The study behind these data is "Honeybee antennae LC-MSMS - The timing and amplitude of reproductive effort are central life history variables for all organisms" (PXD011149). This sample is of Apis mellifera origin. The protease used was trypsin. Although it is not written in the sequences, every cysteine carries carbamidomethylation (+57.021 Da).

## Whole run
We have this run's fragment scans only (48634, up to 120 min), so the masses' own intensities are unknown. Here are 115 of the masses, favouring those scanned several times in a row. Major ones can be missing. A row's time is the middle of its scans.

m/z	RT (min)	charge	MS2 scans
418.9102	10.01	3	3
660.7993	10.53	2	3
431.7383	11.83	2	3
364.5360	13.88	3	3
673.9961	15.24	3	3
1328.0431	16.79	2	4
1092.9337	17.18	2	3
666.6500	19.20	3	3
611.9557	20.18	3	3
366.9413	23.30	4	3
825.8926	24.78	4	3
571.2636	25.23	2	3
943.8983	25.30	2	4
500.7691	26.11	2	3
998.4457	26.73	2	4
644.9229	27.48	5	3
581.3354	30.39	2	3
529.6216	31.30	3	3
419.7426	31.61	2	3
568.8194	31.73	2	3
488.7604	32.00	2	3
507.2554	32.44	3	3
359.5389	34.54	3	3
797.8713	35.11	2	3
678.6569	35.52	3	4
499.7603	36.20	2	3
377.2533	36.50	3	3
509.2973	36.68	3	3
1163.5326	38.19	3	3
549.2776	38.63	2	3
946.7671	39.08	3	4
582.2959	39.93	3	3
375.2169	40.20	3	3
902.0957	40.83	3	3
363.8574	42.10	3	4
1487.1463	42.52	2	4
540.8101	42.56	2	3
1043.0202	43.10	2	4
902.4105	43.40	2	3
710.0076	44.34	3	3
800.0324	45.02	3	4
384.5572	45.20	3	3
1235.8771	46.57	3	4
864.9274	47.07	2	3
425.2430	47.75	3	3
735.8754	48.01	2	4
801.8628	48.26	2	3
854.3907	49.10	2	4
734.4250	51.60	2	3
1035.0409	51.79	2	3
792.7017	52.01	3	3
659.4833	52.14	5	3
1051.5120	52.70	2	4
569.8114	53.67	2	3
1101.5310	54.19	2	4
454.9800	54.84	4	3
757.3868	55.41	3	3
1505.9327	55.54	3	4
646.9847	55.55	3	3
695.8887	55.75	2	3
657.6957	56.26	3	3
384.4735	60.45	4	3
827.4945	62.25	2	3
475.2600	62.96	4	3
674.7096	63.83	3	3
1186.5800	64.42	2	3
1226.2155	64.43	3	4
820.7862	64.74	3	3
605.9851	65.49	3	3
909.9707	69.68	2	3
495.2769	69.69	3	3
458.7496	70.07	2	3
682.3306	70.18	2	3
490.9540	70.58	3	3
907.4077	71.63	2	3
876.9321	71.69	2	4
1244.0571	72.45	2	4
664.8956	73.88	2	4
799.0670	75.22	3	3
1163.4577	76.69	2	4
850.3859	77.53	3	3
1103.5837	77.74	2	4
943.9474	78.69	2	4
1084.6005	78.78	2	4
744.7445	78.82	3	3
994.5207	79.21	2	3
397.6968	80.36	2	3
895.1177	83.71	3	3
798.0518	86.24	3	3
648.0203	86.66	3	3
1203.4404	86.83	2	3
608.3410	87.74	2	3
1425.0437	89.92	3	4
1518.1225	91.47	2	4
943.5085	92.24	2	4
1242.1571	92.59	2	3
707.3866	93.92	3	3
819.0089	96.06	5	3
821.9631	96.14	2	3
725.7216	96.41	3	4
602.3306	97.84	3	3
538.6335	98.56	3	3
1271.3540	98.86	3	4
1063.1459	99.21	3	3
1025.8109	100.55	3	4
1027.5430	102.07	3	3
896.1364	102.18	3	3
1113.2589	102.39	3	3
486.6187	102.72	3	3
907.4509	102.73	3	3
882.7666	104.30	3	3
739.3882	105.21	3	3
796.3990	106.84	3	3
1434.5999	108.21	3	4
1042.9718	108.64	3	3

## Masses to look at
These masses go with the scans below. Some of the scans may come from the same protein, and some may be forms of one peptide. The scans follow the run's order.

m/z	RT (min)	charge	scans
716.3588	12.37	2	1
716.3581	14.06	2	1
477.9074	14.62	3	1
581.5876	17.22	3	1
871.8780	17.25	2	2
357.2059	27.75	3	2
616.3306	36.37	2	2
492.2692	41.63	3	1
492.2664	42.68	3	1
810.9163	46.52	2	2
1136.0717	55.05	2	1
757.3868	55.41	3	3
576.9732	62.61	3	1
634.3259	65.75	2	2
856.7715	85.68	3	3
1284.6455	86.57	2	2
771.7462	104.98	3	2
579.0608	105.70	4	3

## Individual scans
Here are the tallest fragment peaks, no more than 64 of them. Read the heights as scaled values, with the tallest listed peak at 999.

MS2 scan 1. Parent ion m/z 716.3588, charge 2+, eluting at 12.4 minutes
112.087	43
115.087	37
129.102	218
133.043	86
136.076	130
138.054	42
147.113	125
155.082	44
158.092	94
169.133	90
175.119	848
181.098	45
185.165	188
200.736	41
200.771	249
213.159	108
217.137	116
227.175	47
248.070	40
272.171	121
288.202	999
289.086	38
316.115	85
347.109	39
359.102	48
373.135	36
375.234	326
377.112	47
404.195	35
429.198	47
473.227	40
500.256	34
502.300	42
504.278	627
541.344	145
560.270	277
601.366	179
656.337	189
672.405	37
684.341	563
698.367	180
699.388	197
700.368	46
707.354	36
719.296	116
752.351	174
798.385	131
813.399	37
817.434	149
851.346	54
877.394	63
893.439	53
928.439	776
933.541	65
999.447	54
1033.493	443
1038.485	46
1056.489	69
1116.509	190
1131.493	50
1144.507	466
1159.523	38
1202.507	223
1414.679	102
ID: VLADREEDSEIR 99%
Source protein: Apolipophorins (LOC408961, A0A7M7SQ18)
What each peak is:
112.087: immonium R-17
158.092: y1-17
175.119: y1
185.165: a2
213.159: b2
288.202: y2
504.278: y4
707.354: parent-18^2+
813.399: b7
877.394: y7
928.439: b8
1033.493: y8
1131.493: y9-17
1144.507: b10

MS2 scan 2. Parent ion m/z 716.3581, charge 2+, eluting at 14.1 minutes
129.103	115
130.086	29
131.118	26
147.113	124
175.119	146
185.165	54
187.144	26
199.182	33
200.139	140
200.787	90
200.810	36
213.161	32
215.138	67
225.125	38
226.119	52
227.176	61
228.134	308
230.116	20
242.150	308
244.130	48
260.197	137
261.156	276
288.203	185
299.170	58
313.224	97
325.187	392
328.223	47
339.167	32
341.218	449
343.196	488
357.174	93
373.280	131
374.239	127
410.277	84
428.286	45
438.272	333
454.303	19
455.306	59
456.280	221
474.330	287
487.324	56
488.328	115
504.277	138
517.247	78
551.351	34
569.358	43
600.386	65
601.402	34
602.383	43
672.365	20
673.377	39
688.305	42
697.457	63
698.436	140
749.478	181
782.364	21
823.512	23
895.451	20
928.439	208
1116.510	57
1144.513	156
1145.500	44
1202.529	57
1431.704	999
Same precursor as scan 1, but 2 min later. Recurring here: scan 1's b2, b8, b10, y1, y2 and y4.
ID: VLADREEDSEIR 90%
Source protein: Apolipophorins (LOC408961, A0A7M7SQ18)
What each peak is:
175.119: y1
185.165: a2
213.161: b2
288.203: y2
504.277: y4
517.247: y8^2+
928.439: b8
1116.510: a10
1144.513: b10
1202.529: y10-17
1431.704: parent

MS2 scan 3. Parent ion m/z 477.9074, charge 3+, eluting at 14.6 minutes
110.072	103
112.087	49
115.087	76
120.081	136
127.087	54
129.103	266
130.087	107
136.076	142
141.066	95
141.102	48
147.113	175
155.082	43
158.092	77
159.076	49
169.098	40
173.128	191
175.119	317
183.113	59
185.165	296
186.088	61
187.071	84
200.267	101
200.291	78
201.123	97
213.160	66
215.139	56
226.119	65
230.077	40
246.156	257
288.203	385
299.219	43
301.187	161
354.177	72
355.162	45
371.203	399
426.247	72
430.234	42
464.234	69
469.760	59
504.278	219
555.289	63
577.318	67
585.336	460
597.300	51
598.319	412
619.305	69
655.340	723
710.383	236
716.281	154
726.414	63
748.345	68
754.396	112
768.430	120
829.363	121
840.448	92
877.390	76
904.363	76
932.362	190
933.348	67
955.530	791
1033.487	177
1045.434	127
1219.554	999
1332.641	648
The same neutral mass as scan 2, at another charge. Recurring here: that scan's b2, y1, y2 and y4.
ID: VLADREEDSEIR 99%
Source protein: Apolipophorins (LOC408961, A0A7M7SQ18)
What each peak is:
112.087: immonium R-17
158.092: y1-17
175.119: y1
185.165: a2
213.160: b2
288.203: y2
504.278: y4
619.305: y5
748.345: y6
877.390: y7
1033.487: y8
1219.554: y10
1332.641: y11
Another precursor seems to contribute: ADIGPAEGPK, 2+, precursor 477.75. Ions: y1 147.113, b2 187.071, y3 301.187, y6 598.319, y7 655.340, y8 768.430

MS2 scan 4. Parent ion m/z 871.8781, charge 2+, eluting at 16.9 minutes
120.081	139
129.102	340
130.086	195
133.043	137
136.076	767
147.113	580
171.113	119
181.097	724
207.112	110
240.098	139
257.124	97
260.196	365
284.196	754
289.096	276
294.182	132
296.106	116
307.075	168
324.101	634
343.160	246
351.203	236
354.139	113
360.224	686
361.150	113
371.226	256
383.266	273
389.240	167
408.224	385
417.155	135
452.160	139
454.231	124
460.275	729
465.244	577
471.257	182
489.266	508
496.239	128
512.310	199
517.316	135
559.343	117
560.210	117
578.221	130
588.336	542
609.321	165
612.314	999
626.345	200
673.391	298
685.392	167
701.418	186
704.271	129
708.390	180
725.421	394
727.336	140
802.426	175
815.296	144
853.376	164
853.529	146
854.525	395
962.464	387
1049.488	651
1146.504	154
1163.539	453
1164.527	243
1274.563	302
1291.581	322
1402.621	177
ID: YCQQNSCENVAEIK 99%
Source protein: Apolipophorins (LOC408961, A0A7M7SQ18)
What each peak is:
129.102: y1-18
130.086: y1-17
133.043: immonium C(cam)
136.076: immonium Y
147.113: y1
260.196: y2
296.106: a2
324.101: b2
343.160: internal ENV
371.226: y3-18
389.240: y3
417.155: internal CQQ
452.160: b3
460.275: y4
559.343: y5
673.391: y6
802.426: y7
962.464: y8
1049.488: y9
1146.504: y10-17
1163.539: y10
1274.563: y11-17
1291.581: y11
1402.621: y12-17

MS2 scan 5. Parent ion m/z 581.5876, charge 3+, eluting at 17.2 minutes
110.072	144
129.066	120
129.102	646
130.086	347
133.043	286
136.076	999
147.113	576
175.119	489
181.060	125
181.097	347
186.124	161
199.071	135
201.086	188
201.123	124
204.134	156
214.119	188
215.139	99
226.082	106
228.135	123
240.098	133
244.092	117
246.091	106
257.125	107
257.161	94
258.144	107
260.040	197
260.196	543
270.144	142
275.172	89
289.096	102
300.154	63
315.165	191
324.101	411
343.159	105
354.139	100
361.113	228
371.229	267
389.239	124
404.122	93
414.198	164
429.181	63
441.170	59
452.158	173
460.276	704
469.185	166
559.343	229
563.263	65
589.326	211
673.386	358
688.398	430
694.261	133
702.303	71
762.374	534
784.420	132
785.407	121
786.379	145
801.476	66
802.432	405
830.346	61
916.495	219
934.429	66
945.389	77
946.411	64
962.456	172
Same neutral mass as scan 4, at another charge and at about the same time. Recurring here: that scan's y1, y2, y3, y4, y5, y6, y7 and y8.
ID: YCQQNSCENVAEIK 99%
Source protein: Apolipophorins (LOC408961, A0A7M7SQ18)
What each peak is:
129.102: y1-18
130.086: y1-17
133.043: immonium C(cam)
136.076: immonium Y
147.113: y1
186.124: internal NV-28
201.086: internal AE
214.119: internal NV
226.082: internal EN-18
244.092: internal EN
257.125: internal QQ
260.196: y2
289.096: internal CQ
300.154: internal VAE
324.101: b2
343.159: internal ENV
371.229: y3-18
389.239: y3
404.122: internal CEN
414.198: internal ENVA
452.158: b3
460.276: y4
559.343: y5
673.386: y6
694.261: b5
784.420: y7-18
785.407: y7-17
802.432: y7
962.456: y8

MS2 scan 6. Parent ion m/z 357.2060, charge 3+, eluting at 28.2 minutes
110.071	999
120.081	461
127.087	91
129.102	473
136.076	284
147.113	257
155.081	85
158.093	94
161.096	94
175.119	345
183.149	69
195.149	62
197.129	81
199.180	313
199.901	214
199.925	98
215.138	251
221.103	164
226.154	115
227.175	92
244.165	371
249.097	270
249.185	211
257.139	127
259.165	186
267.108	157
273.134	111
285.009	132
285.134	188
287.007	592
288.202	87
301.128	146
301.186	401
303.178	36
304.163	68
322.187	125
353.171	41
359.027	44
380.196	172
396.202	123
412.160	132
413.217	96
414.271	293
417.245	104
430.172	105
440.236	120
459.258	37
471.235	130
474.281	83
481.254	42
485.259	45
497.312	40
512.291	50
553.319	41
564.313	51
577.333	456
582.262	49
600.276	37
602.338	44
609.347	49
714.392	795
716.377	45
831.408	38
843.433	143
ID: LLEHYLGPK 99%
Source protein: Apolipophorins (LOC408961, A0A7M7SQ18)
What each peak is:
110.071: immonium H
129.102: y1-18
136.076: immonium Y
147.113: y1
199.180: a2
226.154: y2-18
227.175: b2
244.165: y2
301.186: y3
412.160: internal EHY-18
413.217: y7-18^2+
414.271: y4
430.172: internal EHY
471.235: internal HYLG
577.333: y5
714.392: y6
843.433: y7

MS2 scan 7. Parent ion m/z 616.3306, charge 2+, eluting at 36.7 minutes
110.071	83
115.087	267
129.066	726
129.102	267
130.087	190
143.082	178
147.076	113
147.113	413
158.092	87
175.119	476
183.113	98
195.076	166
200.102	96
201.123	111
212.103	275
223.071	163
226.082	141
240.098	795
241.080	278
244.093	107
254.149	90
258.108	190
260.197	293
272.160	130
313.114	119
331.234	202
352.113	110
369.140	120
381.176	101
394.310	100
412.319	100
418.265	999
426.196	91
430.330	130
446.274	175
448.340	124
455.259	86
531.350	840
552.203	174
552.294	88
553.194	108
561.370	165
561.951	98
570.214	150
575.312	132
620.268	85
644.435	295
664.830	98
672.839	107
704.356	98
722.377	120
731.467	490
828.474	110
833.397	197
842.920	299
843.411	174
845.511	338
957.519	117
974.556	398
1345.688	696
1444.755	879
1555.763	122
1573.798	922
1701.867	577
ID: EQENSIISALK 99%
Source protein: Apolipophorins (LOC408961, A0A7M7SQ18)
What each peak is:
129.102: y1-18
130.087: y1-17
147.113: y1
240.098: b2-18
241.080: b2-17
254.149: internal ISA-18
258.108: b2
260.197: y2
272.160: internal ISA
331.234: y3
369.140: b3-18
418.265: y4
531.350: y5
570.214: b5-18
644.435: y6
731.467: y7
845.511: y8
957.519: y9-17
974.556: y9
Another precursor seems to contribute: AAQEVNQLREEESALR, 3+, precursor 614.98. Ions: b2 143.082, y1 175.119, y4 446.274, y5 575.312, y6 704.356, y7 833.397

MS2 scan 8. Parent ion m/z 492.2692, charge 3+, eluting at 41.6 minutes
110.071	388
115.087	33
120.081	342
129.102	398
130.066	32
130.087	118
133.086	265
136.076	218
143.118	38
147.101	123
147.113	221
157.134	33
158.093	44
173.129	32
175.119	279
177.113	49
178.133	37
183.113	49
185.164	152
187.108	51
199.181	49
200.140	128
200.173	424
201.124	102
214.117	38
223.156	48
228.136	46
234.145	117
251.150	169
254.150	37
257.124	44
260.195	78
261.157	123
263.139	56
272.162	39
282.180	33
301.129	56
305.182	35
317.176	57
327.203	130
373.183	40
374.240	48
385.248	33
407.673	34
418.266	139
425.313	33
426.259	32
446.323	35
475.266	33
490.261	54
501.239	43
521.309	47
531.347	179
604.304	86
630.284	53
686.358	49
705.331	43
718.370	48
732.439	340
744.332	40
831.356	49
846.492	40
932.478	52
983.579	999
Against scan 7, the neutral mass is about 243.14 Da heavier. The peaks in common include scan 7's y1, y2, y4 and y5. Moved by the same mass: scan 7's b2 to 501.239 (b4 here).
ID: SREQENSIISALK 99%
Source protein: Apolipophorins (LOC408961, A0A7M7SQ18)
What each peak is:
129.102: y1-18
130.087: y1-17
147.113: y1
201.124: y4-17^2+
260.195: y2
373.183: b3
407.673: b7-17^2+
418.266: y4
501.239: b4
531.347: y5
630.284: b5
744.332: b6
831.356: b7

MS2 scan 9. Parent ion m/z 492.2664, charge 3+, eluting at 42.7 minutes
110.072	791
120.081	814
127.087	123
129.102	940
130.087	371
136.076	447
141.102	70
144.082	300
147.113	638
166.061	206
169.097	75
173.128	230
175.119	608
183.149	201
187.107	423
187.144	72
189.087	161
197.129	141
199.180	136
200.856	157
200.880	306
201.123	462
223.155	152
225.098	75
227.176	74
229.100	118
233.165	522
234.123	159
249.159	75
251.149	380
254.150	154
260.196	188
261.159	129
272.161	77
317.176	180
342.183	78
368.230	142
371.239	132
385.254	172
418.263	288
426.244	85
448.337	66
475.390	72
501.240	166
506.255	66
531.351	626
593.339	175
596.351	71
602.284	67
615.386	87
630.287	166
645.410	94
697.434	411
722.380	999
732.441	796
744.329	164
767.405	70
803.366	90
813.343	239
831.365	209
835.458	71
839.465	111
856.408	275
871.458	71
Same precursor as scan 8. The peaks in common include scan 8's b4, b5, b6, b7, y1, y2, y4 and y5.
ID: SREQENSIISALK 99%
Source protein: Apolipophorins (LOC408961, A0A7M7SQ18)
What each peak is:
129.102: y1-18
130.087: y1-17
147.113: y1
201.123: y4-17^2+
254.150: internal ISA-18
260.196: y2
272.161: internal ISA
418.263: y4
501.240: b4
531.351: y5
630.287: b5
744.329: b6
803.366: a7
813.343: b7-18
831.365: b7

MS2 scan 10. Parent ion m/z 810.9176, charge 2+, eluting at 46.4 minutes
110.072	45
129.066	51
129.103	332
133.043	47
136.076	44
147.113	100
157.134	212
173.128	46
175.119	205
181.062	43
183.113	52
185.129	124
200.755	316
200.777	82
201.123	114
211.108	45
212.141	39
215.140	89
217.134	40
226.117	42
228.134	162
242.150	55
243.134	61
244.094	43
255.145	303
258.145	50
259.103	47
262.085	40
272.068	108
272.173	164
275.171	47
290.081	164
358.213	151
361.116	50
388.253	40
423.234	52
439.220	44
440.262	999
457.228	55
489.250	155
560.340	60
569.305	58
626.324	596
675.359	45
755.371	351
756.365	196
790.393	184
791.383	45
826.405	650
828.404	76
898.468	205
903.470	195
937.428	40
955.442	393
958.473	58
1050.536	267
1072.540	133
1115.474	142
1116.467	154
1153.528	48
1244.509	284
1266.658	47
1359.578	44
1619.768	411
ID: ALGNSQFLDDATLQK 90%
Source protein: Apolipophorins (LOC408961, A0A7M7SQ18)
What each peak is:
129.103: y1-18
147.113: y1
157.134: a2
185.129: b2
242.150: b3
258.145: y2-17
275.171: y2
388.253: y3
560.340: y5
675.359: y6
790.393: y7
903.470: y8
1050.536: y9
Another precursor seems to contribute: INENDKPFLIECEAEGEPAPR, 3+, precursor 810.05. Ions: y1 175.119, b2 228.134, y2 272.173, y4 440.262, y5 569.305, y6 626.324, y7 755.371, y8 826.405, y9 955.442, y10 1115.474

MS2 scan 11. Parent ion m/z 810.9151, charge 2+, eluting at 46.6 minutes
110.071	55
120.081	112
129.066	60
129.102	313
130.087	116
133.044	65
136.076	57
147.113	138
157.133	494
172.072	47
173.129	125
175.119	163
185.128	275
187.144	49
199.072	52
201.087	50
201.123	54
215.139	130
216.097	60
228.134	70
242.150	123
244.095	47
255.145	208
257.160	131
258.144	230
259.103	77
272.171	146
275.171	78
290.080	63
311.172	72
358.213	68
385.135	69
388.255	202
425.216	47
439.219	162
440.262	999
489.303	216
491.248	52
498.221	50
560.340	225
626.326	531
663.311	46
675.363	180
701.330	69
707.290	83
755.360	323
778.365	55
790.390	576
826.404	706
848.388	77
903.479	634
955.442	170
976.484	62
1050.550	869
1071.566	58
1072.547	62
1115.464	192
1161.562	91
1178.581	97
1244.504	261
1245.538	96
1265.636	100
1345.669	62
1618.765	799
Same precursor as scan 10 and at about the same time. Shared peaks include scan 10's y1, y2, y3, y5, y6, y7, y8 and y9.
ID: ALGNSQFLDDATLQK 99%
Source protein: Apolipophorins (LOC408961, A0A7M7SQ18)
What each peak is:
120.081: immonium F
129.102: y1-18
130.087: y1-17
147.113: y1
157.133: a2
185.128: b2
242.150: b3
257.160: y2-18
258.144: y2-17
259.103: internal GNS
275.171: y2
388.255: y3
425.216: b5-18
489.303: y4
560.340: y5
675.363: y6
701.330: b7-17
790.390: y7
903.479: y8
1050.550: y9
1265.636: y11
Another precursor seems to contribute: INENDKPFLIECEAEGEPAPR, 3+, precursor 810.05. Ions: y1 175.119, b2 228.134, y2 272.171, y4 440.262, y6 626.326, y8 826.404, y9 955.442

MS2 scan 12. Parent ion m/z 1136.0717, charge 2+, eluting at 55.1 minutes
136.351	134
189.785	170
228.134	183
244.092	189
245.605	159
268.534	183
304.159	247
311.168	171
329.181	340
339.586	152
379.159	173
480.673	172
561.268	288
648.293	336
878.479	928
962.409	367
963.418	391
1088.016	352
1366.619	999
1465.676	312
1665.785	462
ID: INTYLSLVACPCPHAANQLK picked at isotope +1 90%
Source protein: Apolipophorins (LOC408961, A0A7M7SQ18)
What each peak is:
228.134: b2
311.168: b3-18
329.181: b3
379.159: internal NTY
648.293: y11^2+
878.479: y8
1366.619: y12
1465.676: y13
1665.785: y15

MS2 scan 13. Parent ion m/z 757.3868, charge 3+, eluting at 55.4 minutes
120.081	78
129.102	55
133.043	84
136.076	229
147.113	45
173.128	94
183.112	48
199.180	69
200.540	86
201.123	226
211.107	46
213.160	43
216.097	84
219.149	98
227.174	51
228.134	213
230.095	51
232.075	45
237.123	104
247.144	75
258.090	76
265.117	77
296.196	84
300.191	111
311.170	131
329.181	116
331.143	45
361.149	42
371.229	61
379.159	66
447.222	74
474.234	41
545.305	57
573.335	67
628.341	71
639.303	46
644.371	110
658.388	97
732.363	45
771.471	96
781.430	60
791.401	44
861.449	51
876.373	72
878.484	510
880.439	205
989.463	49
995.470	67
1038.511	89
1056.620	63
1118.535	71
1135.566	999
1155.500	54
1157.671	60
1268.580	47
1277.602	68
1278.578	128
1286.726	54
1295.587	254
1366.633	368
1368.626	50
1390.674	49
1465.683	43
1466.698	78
ID: INTYLSLVACPCPHAANQLK 99%
Source protein: Apolipophorins (LOC408961, A0A7M7SQ18)
What each peak is:
129.102: y1-18
133.043: immonium C(cam)
136.076: immonium Y
147.113: y1
173.128: internal LS-28
183.112: internal LS-18
201.123: internal LS
211.107: b2-17
213.160: internal LV
216.097: internal NT
228.134: b2
230.095: internal CP-28
232.075: internal AC
237.123: internal TY-28
258.090: internal CP
265.117: internal TY
300.191: internal SLV
311.170: b3-18
329.181: b3
331.143: internal VAC
361.149: internal NTY-18
371.229: y3-17
379.159: internal NTY
474.234: b4-18
573.335: y5
644.371: y6
781.430: y7
861.449: y8-17
878.484: y8
1038.511: y9
1135.566: parent^2+
1278.578: y11-17
1295.587: y11
1366.633: y12

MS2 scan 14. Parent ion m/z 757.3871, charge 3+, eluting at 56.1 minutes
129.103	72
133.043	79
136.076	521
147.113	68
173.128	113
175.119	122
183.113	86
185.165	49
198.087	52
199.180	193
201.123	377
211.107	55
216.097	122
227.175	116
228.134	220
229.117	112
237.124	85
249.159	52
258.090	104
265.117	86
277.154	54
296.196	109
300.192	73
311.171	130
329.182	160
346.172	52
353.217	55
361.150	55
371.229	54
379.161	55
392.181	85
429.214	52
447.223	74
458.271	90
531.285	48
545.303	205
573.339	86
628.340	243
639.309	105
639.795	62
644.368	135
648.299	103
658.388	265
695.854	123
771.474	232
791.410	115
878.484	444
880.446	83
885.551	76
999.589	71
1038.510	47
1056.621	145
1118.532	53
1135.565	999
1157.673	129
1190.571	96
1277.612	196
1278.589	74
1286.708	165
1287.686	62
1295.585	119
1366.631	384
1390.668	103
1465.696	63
The same precursor as scan 13. Recurring here: scan 13's b3, y1, y5, y6, y8, y9, y11 and y12.
ID: INTYLSLVACPCPHAANQLK 99%
Source protein: Apolipophorins (LOC408961, A0A7M7SQ18)
What each peak is:
129.103: y1-18
133.043: immonium C(cam)
136.076: immonium Y
147.113: y1
173.128: internal LS-28
183.113: internal LS-18
198.087: internal NT-18
201.123: internal LS
211.107: b2-17
216.097: internal NT
228.134: b2
237.124: internal TY-28
249.159: internal YL-28
258.090: internal CP
265.117: internal TY
277.154: internal YL
300.192: internal SLV
311.171: b3-18
329.182: b3
361.150: internal NTY-18
371.229: y3-17
379.161: internal NTY
573.339: y5
639.795: y11-17^2+
644.368: y6
648.299: y11^2+
878.484: y8
1038.510: y9
1118.532: y10-17
1135.565: b10
1278.589: y11-17
1295.585: y11
1366.631: y12
1465.696: y13

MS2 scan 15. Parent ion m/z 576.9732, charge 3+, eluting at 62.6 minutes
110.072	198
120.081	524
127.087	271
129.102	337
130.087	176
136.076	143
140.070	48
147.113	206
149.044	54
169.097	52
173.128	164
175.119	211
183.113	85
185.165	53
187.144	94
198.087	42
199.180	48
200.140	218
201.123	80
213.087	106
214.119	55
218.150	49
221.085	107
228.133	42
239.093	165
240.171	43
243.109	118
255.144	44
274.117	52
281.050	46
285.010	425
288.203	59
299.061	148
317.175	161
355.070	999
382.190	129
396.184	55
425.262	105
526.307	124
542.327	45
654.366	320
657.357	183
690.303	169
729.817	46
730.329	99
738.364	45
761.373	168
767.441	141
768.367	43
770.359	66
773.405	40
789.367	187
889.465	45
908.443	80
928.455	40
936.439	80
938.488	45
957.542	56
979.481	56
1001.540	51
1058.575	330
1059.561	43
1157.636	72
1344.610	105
ID: ETVNQVGSFIQTHLR 99%
Source protein: Apolipophorins (LOC408961, A0A7M7SQ18)
What each peak is:
110.072: immonium H
120.081: immonium F
175.119: y1
213.087: b2-18
255.144: y4-17^2+
288.203: y2
425.262: y3
526.307: y4
654.366: y5
767.441: y6
1001.540: y8
1058.575: y9
1157.636: y10

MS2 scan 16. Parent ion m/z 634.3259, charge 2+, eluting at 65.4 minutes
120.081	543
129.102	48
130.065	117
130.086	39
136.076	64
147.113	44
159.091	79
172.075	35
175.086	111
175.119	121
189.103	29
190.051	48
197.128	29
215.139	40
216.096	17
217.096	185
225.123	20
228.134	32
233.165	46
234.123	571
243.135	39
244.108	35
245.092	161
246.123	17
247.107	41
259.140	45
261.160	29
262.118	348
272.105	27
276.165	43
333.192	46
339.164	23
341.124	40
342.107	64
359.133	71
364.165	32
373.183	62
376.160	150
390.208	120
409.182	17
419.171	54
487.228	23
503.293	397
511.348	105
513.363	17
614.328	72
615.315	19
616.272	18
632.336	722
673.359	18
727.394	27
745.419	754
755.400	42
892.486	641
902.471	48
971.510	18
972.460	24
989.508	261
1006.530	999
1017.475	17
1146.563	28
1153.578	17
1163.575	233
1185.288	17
ID: NFNFLELNTR 99%
Source protein: Apolipophorins (LOC408961, A0A7M7SQ18)
What each peak is:
120.081: immonium F
175.119: y1
215.139: internal LE-28
216.096: internal NT
225.123: internal LE-18
228.134: internal LN
233.165: internal FL-28
234.123: a2
243.135: internal LE
244.108: b2-18
245.092: b2-17
259.140: y2-17
261.160: internal FL
262.118: b2
276.165: y2
359.133: b3-17
373.183: y3-17
376.160: b3
390.208: y3
503.293: y4
614.328: y5-18
632.336: y5
745.419: y6
892.486: y7
989.508: y8-17
1006.530: y8

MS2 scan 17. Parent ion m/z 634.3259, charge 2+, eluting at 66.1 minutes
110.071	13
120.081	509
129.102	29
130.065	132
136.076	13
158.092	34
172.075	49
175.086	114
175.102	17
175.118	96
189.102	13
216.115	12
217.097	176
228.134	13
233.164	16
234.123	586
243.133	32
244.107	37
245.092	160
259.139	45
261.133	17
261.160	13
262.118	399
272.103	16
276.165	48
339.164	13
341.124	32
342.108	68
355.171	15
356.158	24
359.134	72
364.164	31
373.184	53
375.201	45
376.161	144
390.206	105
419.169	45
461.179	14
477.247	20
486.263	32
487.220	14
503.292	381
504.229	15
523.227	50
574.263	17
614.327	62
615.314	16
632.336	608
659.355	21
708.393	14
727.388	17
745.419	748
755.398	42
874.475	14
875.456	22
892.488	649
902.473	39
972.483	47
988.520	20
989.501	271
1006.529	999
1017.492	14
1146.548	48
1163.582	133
The same precursor as scan 16. Shared peaks include that scan's y1, y2, y3, y4, y5, y6, y7 and y8.
ID: NFNFLELNTR 99%
Source protein: Apolipophorins (LOC408961, A0A7M7SQ18)
What each peak is:
120.081: immonium F
158.092: y1-17
175.118: y1
228.134: internal LN
233.164: internal FL-28
234.123: a2
243.133: internal LE
244.107: b2-18
245.092: b2-17
259.139: y2-17
261.160: internal FL
262.118: b2
276.165: y2
359.134: b3-17
373.184: y3-17
375.201: internal NFL
376.161: b3
390.206: y3
486.263: y4-17
503.292: y4
523.227: b4
614.327: y5-18
615.314: y5-17
632.336: y5
745.419: y6
874.475: y7-18
875.456: y7-17
892.488: y7
988.520: y8-18
989.501: y8-17
1006.529: y8

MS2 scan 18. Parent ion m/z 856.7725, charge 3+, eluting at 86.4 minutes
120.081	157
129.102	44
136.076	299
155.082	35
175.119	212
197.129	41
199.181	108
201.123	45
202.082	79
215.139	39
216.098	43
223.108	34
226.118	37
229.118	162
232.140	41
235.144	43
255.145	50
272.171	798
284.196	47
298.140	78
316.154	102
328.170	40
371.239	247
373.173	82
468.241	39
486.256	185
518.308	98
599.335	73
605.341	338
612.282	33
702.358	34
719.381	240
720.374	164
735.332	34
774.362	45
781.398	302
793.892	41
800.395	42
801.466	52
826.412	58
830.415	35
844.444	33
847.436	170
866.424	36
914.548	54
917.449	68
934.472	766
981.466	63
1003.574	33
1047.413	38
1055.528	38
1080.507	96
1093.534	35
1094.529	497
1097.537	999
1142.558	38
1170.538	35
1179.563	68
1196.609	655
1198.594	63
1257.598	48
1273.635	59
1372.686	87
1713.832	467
ID: IDSLGLGSTLDSNVVYSQNSFVPR 99%
Source protein: Apolipophorins (LOC408961, A0A7M7SQ18)
What each peak is:
120.081: immonium F
136.076: immonium Y
175.119: y1
197.129: internal VP
201.123: a2
202.082: internal SN
215.139: internal TL
216.098: internal SQ
229.118: b2
255.145: y2-17
272.171: y2
284.196: internal LGL
298.140: b3-18
316.154: b3
371.239: y3
373.173: internal DSLG
468.241: b5-18
486.256: b5
518.308: y4
599.335: b6
605.341: y5
702.358: y6-17
719.381: y6
830.415: y7-17
844.444: b9
847.436: y7
917.449: y8-17
934.472: y8
1080.507: y9-17
1097.537: y9
1179.563: y10-17
1196.609: y10
1273.635: b13
1372.686: b14

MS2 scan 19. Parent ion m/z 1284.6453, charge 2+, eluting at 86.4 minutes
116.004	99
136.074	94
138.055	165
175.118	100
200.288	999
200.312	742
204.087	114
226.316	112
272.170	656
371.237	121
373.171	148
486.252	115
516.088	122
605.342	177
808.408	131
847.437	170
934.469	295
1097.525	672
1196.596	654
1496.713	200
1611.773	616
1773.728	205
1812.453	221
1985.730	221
The same neutral mass as scan 18, at another charge and at about the same time. Shared peaks include scan 18's y1, y2, y3, y5, y7, y8, y9 and y10.
ID: IDSLGLGSTLDSNVVYSQNSFVPR 90%
Source protein: Apolipophorins (LOC408961, A0A7M7SQ18)
What each peak is:
136.074: immonium Y
175.118: y1
272.170: y2
371.237: y3
373.171: internal DSLG
486.252: b5
605.342: y5
847.437: y7
934.469: y8
1097.525: y9
1196.596: y10
1611.773: y14

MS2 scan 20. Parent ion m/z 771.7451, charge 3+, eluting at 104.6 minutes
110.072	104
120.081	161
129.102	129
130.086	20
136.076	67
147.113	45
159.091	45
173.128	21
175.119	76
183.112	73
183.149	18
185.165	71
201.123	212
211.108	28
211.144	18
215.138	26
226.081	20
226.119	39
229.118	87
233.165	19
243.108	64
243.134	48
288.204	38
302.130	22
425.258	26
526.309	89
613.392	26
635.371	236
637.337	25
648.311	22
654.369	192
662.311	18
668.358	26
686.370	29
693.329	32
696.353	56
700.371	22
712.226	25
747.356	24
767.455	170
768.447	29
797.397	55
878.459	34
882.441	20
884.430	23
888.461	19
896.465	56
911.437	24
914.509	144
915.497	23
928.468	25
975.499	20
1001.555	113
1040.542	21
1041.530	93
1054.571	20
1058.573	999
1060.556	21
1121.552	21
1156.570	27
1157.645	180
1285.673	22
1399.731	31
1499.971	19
Relative to scan 15, the neutral mass is about 584.32 Da heavier. Shared peaks include that scan's y2, y3, y4, y5, y6, y8, y9 and y10.
ID: EVLDKETVNQVGSFIQTHLR 99%
Source protein: Apolipophorins (LOC408961, A0A7M7SQ18)
What each peak is:
110.072: immonium H
120.081: immonium F
175.119: y1
201.123: a2
211.108: b2-18
229.118: b2
243.108: internal NQ
288.204: y2
425.258: y3
526.309: y4
637.337: y5-17
654.369: y5
696.353: b6-18
700.371: b13^2+
767.455: y6
797.397: b7-18
896.465: b8-18
914.509: y7
1001.555: y8
1041.530: y9-17
1058.573: y9
1156.570: b10
1157.645: y10
1399.731: b13

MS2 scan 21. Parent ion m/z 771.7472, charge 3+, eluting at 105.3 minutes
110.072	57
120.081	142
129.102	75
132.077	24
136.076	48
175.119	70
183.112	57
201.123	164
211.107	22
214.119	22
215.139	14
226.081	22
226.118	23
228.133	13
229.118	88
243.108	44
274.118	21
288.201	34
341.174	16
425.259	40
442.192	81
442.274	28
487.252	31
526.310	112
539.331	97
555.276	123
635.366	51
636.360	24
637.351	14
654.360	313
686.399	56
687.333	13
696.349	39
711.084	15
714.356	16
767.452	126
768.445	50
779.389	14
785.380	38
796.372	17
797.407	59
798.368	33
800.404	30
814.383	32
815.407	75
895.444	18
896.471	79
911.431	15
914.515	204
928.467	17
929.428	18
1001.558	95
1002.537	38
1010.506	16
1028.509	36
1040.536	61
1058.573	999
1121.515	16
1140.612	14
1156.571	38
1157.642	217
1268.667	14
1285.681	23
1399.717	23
The same precursor as scan 20. Recurring here: scan 20's y3, y4, y5, y6, y7, y8, y9 and y10.
ID: EVLDKETVNQVGSFIQTHLR 99%
Source protein: Apolipophorins (LOC408961, A0A7M7SQ18)
What each peak is:
110.072: immonium H
120.081: immonium F
175.119: y1
201.123: a2
211.107: b2-18
214.119: internal VN
228.133: internal QV
229.118: b2
243.108: internal NQ
288.201: y2
425.259: y3
526.310: y4
636.360: y5-18
637.351: y5-17
654.360: y5
696.349: b6-18
714.356: b6
767.452: y6
797.407: b7-18
798.368: b7-17
815.407: b7
896.471: b8-18
914.515: y7
1001.558: y8
1010.506: b9-18
1028.509: b9
1058.573: y9
1140.612: y10-17
1156.571: b10
1157.642: y10
1268.667: y11-17
1285.681: y11
1399.717: b13

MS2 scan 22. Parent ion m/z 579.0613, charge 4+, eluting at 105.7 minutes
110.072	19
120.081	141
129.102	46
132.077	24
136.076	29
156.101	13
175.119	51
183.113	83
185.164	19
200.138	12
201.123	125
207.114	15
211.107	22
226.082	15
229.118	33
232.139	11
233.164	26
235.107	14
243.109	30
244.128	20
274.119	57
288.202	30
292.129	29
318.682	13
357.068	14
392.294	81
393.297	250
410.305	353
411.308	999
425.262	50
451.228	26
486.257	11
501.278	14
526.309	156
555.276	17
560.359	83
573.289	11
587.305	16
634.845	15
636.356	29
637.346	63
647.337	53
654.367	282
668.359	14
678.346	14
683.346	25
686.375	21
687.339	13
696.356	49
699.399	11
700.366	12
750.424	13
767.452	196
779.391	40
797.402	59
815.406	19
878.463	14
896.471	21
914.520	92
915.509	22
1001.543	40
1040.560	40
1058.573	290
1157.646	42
Same neutral mass as scan 20, at another charge. Recurring here: that scan's y3, y4, y5, y6, y7, y8, y9 and y10.
ID: EVLDKETVNQVGSFIQTHLR 99%
Source protein: Apolipophorins (LOC408961, A0A7M7SQ18)
What each peak is:
110.072: immonium H
120.081: immonium F
175.119: y1
201.123: a2
207.114: internal SF-28
211.107: b2-18
229.118: b2
235.107: internal SF
243.109: internal NQ
244.128: internal DK
274.119: internal GSF-18
288.202: y2
292.129: internal GSF
318.682: y5-18^2+
425.262: y3
486.257: internal LDKE
501.278: y8^2+
526.309: y4
634.845: y11-17^2+
636.356: y5-18
637.346: y5-17
654.367: y5
696.356: b6-18
750.424: y6-17
767.452: y6
797.402: b7-18
815.406: b7
896.471: b8-18
914.520: y7
1001.543: y8
1040.560: y9-18
1058.573: y9
1157.646: y10

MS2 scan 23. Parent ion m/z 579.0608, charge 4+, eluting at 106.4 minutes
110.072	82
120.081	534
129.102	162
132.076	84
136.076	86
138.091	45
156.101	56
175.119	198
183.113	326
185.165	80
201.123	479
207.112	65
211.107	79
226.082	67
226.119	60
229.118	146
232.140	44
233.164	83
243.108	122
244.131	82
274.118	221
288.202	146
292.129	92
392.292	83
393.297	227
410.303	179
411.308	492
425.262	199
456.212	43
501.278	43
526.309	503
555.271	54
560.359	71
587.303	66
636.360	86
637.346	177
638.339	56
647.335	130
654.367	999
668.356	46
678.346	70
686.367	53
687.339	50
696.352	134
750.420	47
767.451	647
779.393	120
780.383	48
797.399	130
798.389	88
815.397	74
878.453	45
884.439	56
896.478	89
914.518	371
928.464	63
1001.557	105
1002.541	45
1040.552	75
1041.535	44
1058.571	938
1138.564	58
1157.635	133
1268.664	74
Same neutral mass as scan 20, at another charge, but 2 min later. The peaks in common include scan 20's y3, y4, y5, y6, y7, y8, y9 and y10.
ID: EVLDKETVNQVGSFIQTHLR 99%
Source protein: Apolipophorins (LOC408961, A0A7M7SQ18)
What each peak is:
110.072: immonium H
120.081: immonium F
175.119: y1
201.123: a2
211.107: b2-18
229.118: b2
243.108: internal NQ
244.131: internal DK
274.118: internal GSF-18
288.202: y2
292.129: internal GSF
425.262: y3
501.278: y8^2+
526.309: y4
636.360: y5-18
637.346: y5-17
654.367: y5
696.352: b6-18
750.420: y6-17
767.451: y6
797.399: b7-18
798.389: b7-17
896.478: b8-18
914.518: y7
1001.557: y8
1058.571: y9
1138.564: b10-18
1157.635: y10
1268.664: y11-17

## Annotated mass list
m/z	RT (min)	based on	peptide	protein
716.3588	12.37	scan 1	VLADREEDSEIR	Apolipophorins (A0A7M7SQ18)
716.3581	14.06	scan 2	VLADREEDSEIR	Apolipophorins (A0A7M7SQ18)
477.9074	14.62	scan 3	VLADREEDSEIR	Apolipophorins (A0A7M7SQ18)
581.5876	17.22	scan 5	YCQQNSCENVAEIK	Apolipophorins (A0A7M7SQ18)
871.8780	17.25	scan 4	YCQQNSCENVAEIK	Apolipophorins (A0A7M7SQ18)
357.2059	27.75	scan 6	LLEHYLGPK	Apolipophorins (A0A7M7SQ18)
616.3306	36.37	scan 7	EQENSIISALK	Apolipophorins (A0A7M7SQ18)
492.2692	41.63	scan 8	SREQENSIISALK	Apolipophorins (A0A7M7SQ18)
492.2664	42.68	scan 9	SREQENSIISALK	Apolipophorins (A0A7M7SQ18)
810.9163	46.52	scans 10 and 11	ALGNSQFLDDATLQK	Apolipophorins (A0A7M7SQ18)
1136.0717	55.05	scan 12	INTYLSLVACPCPHAANQLK picked at isotope +1	Apolipophorins (A0A7M7SQ18)
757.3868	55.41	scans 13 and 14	INTYLSLVACPCPHAANQLK	Apolipophorins (A0A7M7SQ18)
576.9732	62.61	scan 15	ETVNQVGSFIQTHLR	Apolipophorins (A0A7M7SQ18)
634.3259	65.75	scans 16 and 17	NFNFLELNTR	Apolipophorins (A0A7M7SQ18)
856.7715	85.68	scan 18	IDSLGLGSTLDSNVVYSQNSFVPR	Apolipophorins (A0A7M7SQ18)
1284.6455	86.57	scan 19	IDSLGLGSTLDSNVVYSQNSFVPR	Apolipophorins (A0A7M7SQ18)
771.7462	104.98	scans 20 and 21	EVLDKETVNQVGSFIQTHLR	Apolipophorins (A0A7M7SQ18)
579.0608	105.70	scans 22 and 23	EVLDKETVNQVGSFIQTHLR	Apolipophorins (A0A7M7SQ18)

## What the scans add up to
- Scans 1, 2, 3, 4, 5, 6, 7, 8, 9, 10, 11, 12, 13, 14, 15, 16, 17, 18, 19, 20, 21, 22 and 23: 11 peptides of Apolipophorins (LOC408961, A0A7M7SQ18). These scans cover residues 429-442, 459-486, 523-574, 617-640, 654-663 and 670-678 of its 3382 residues.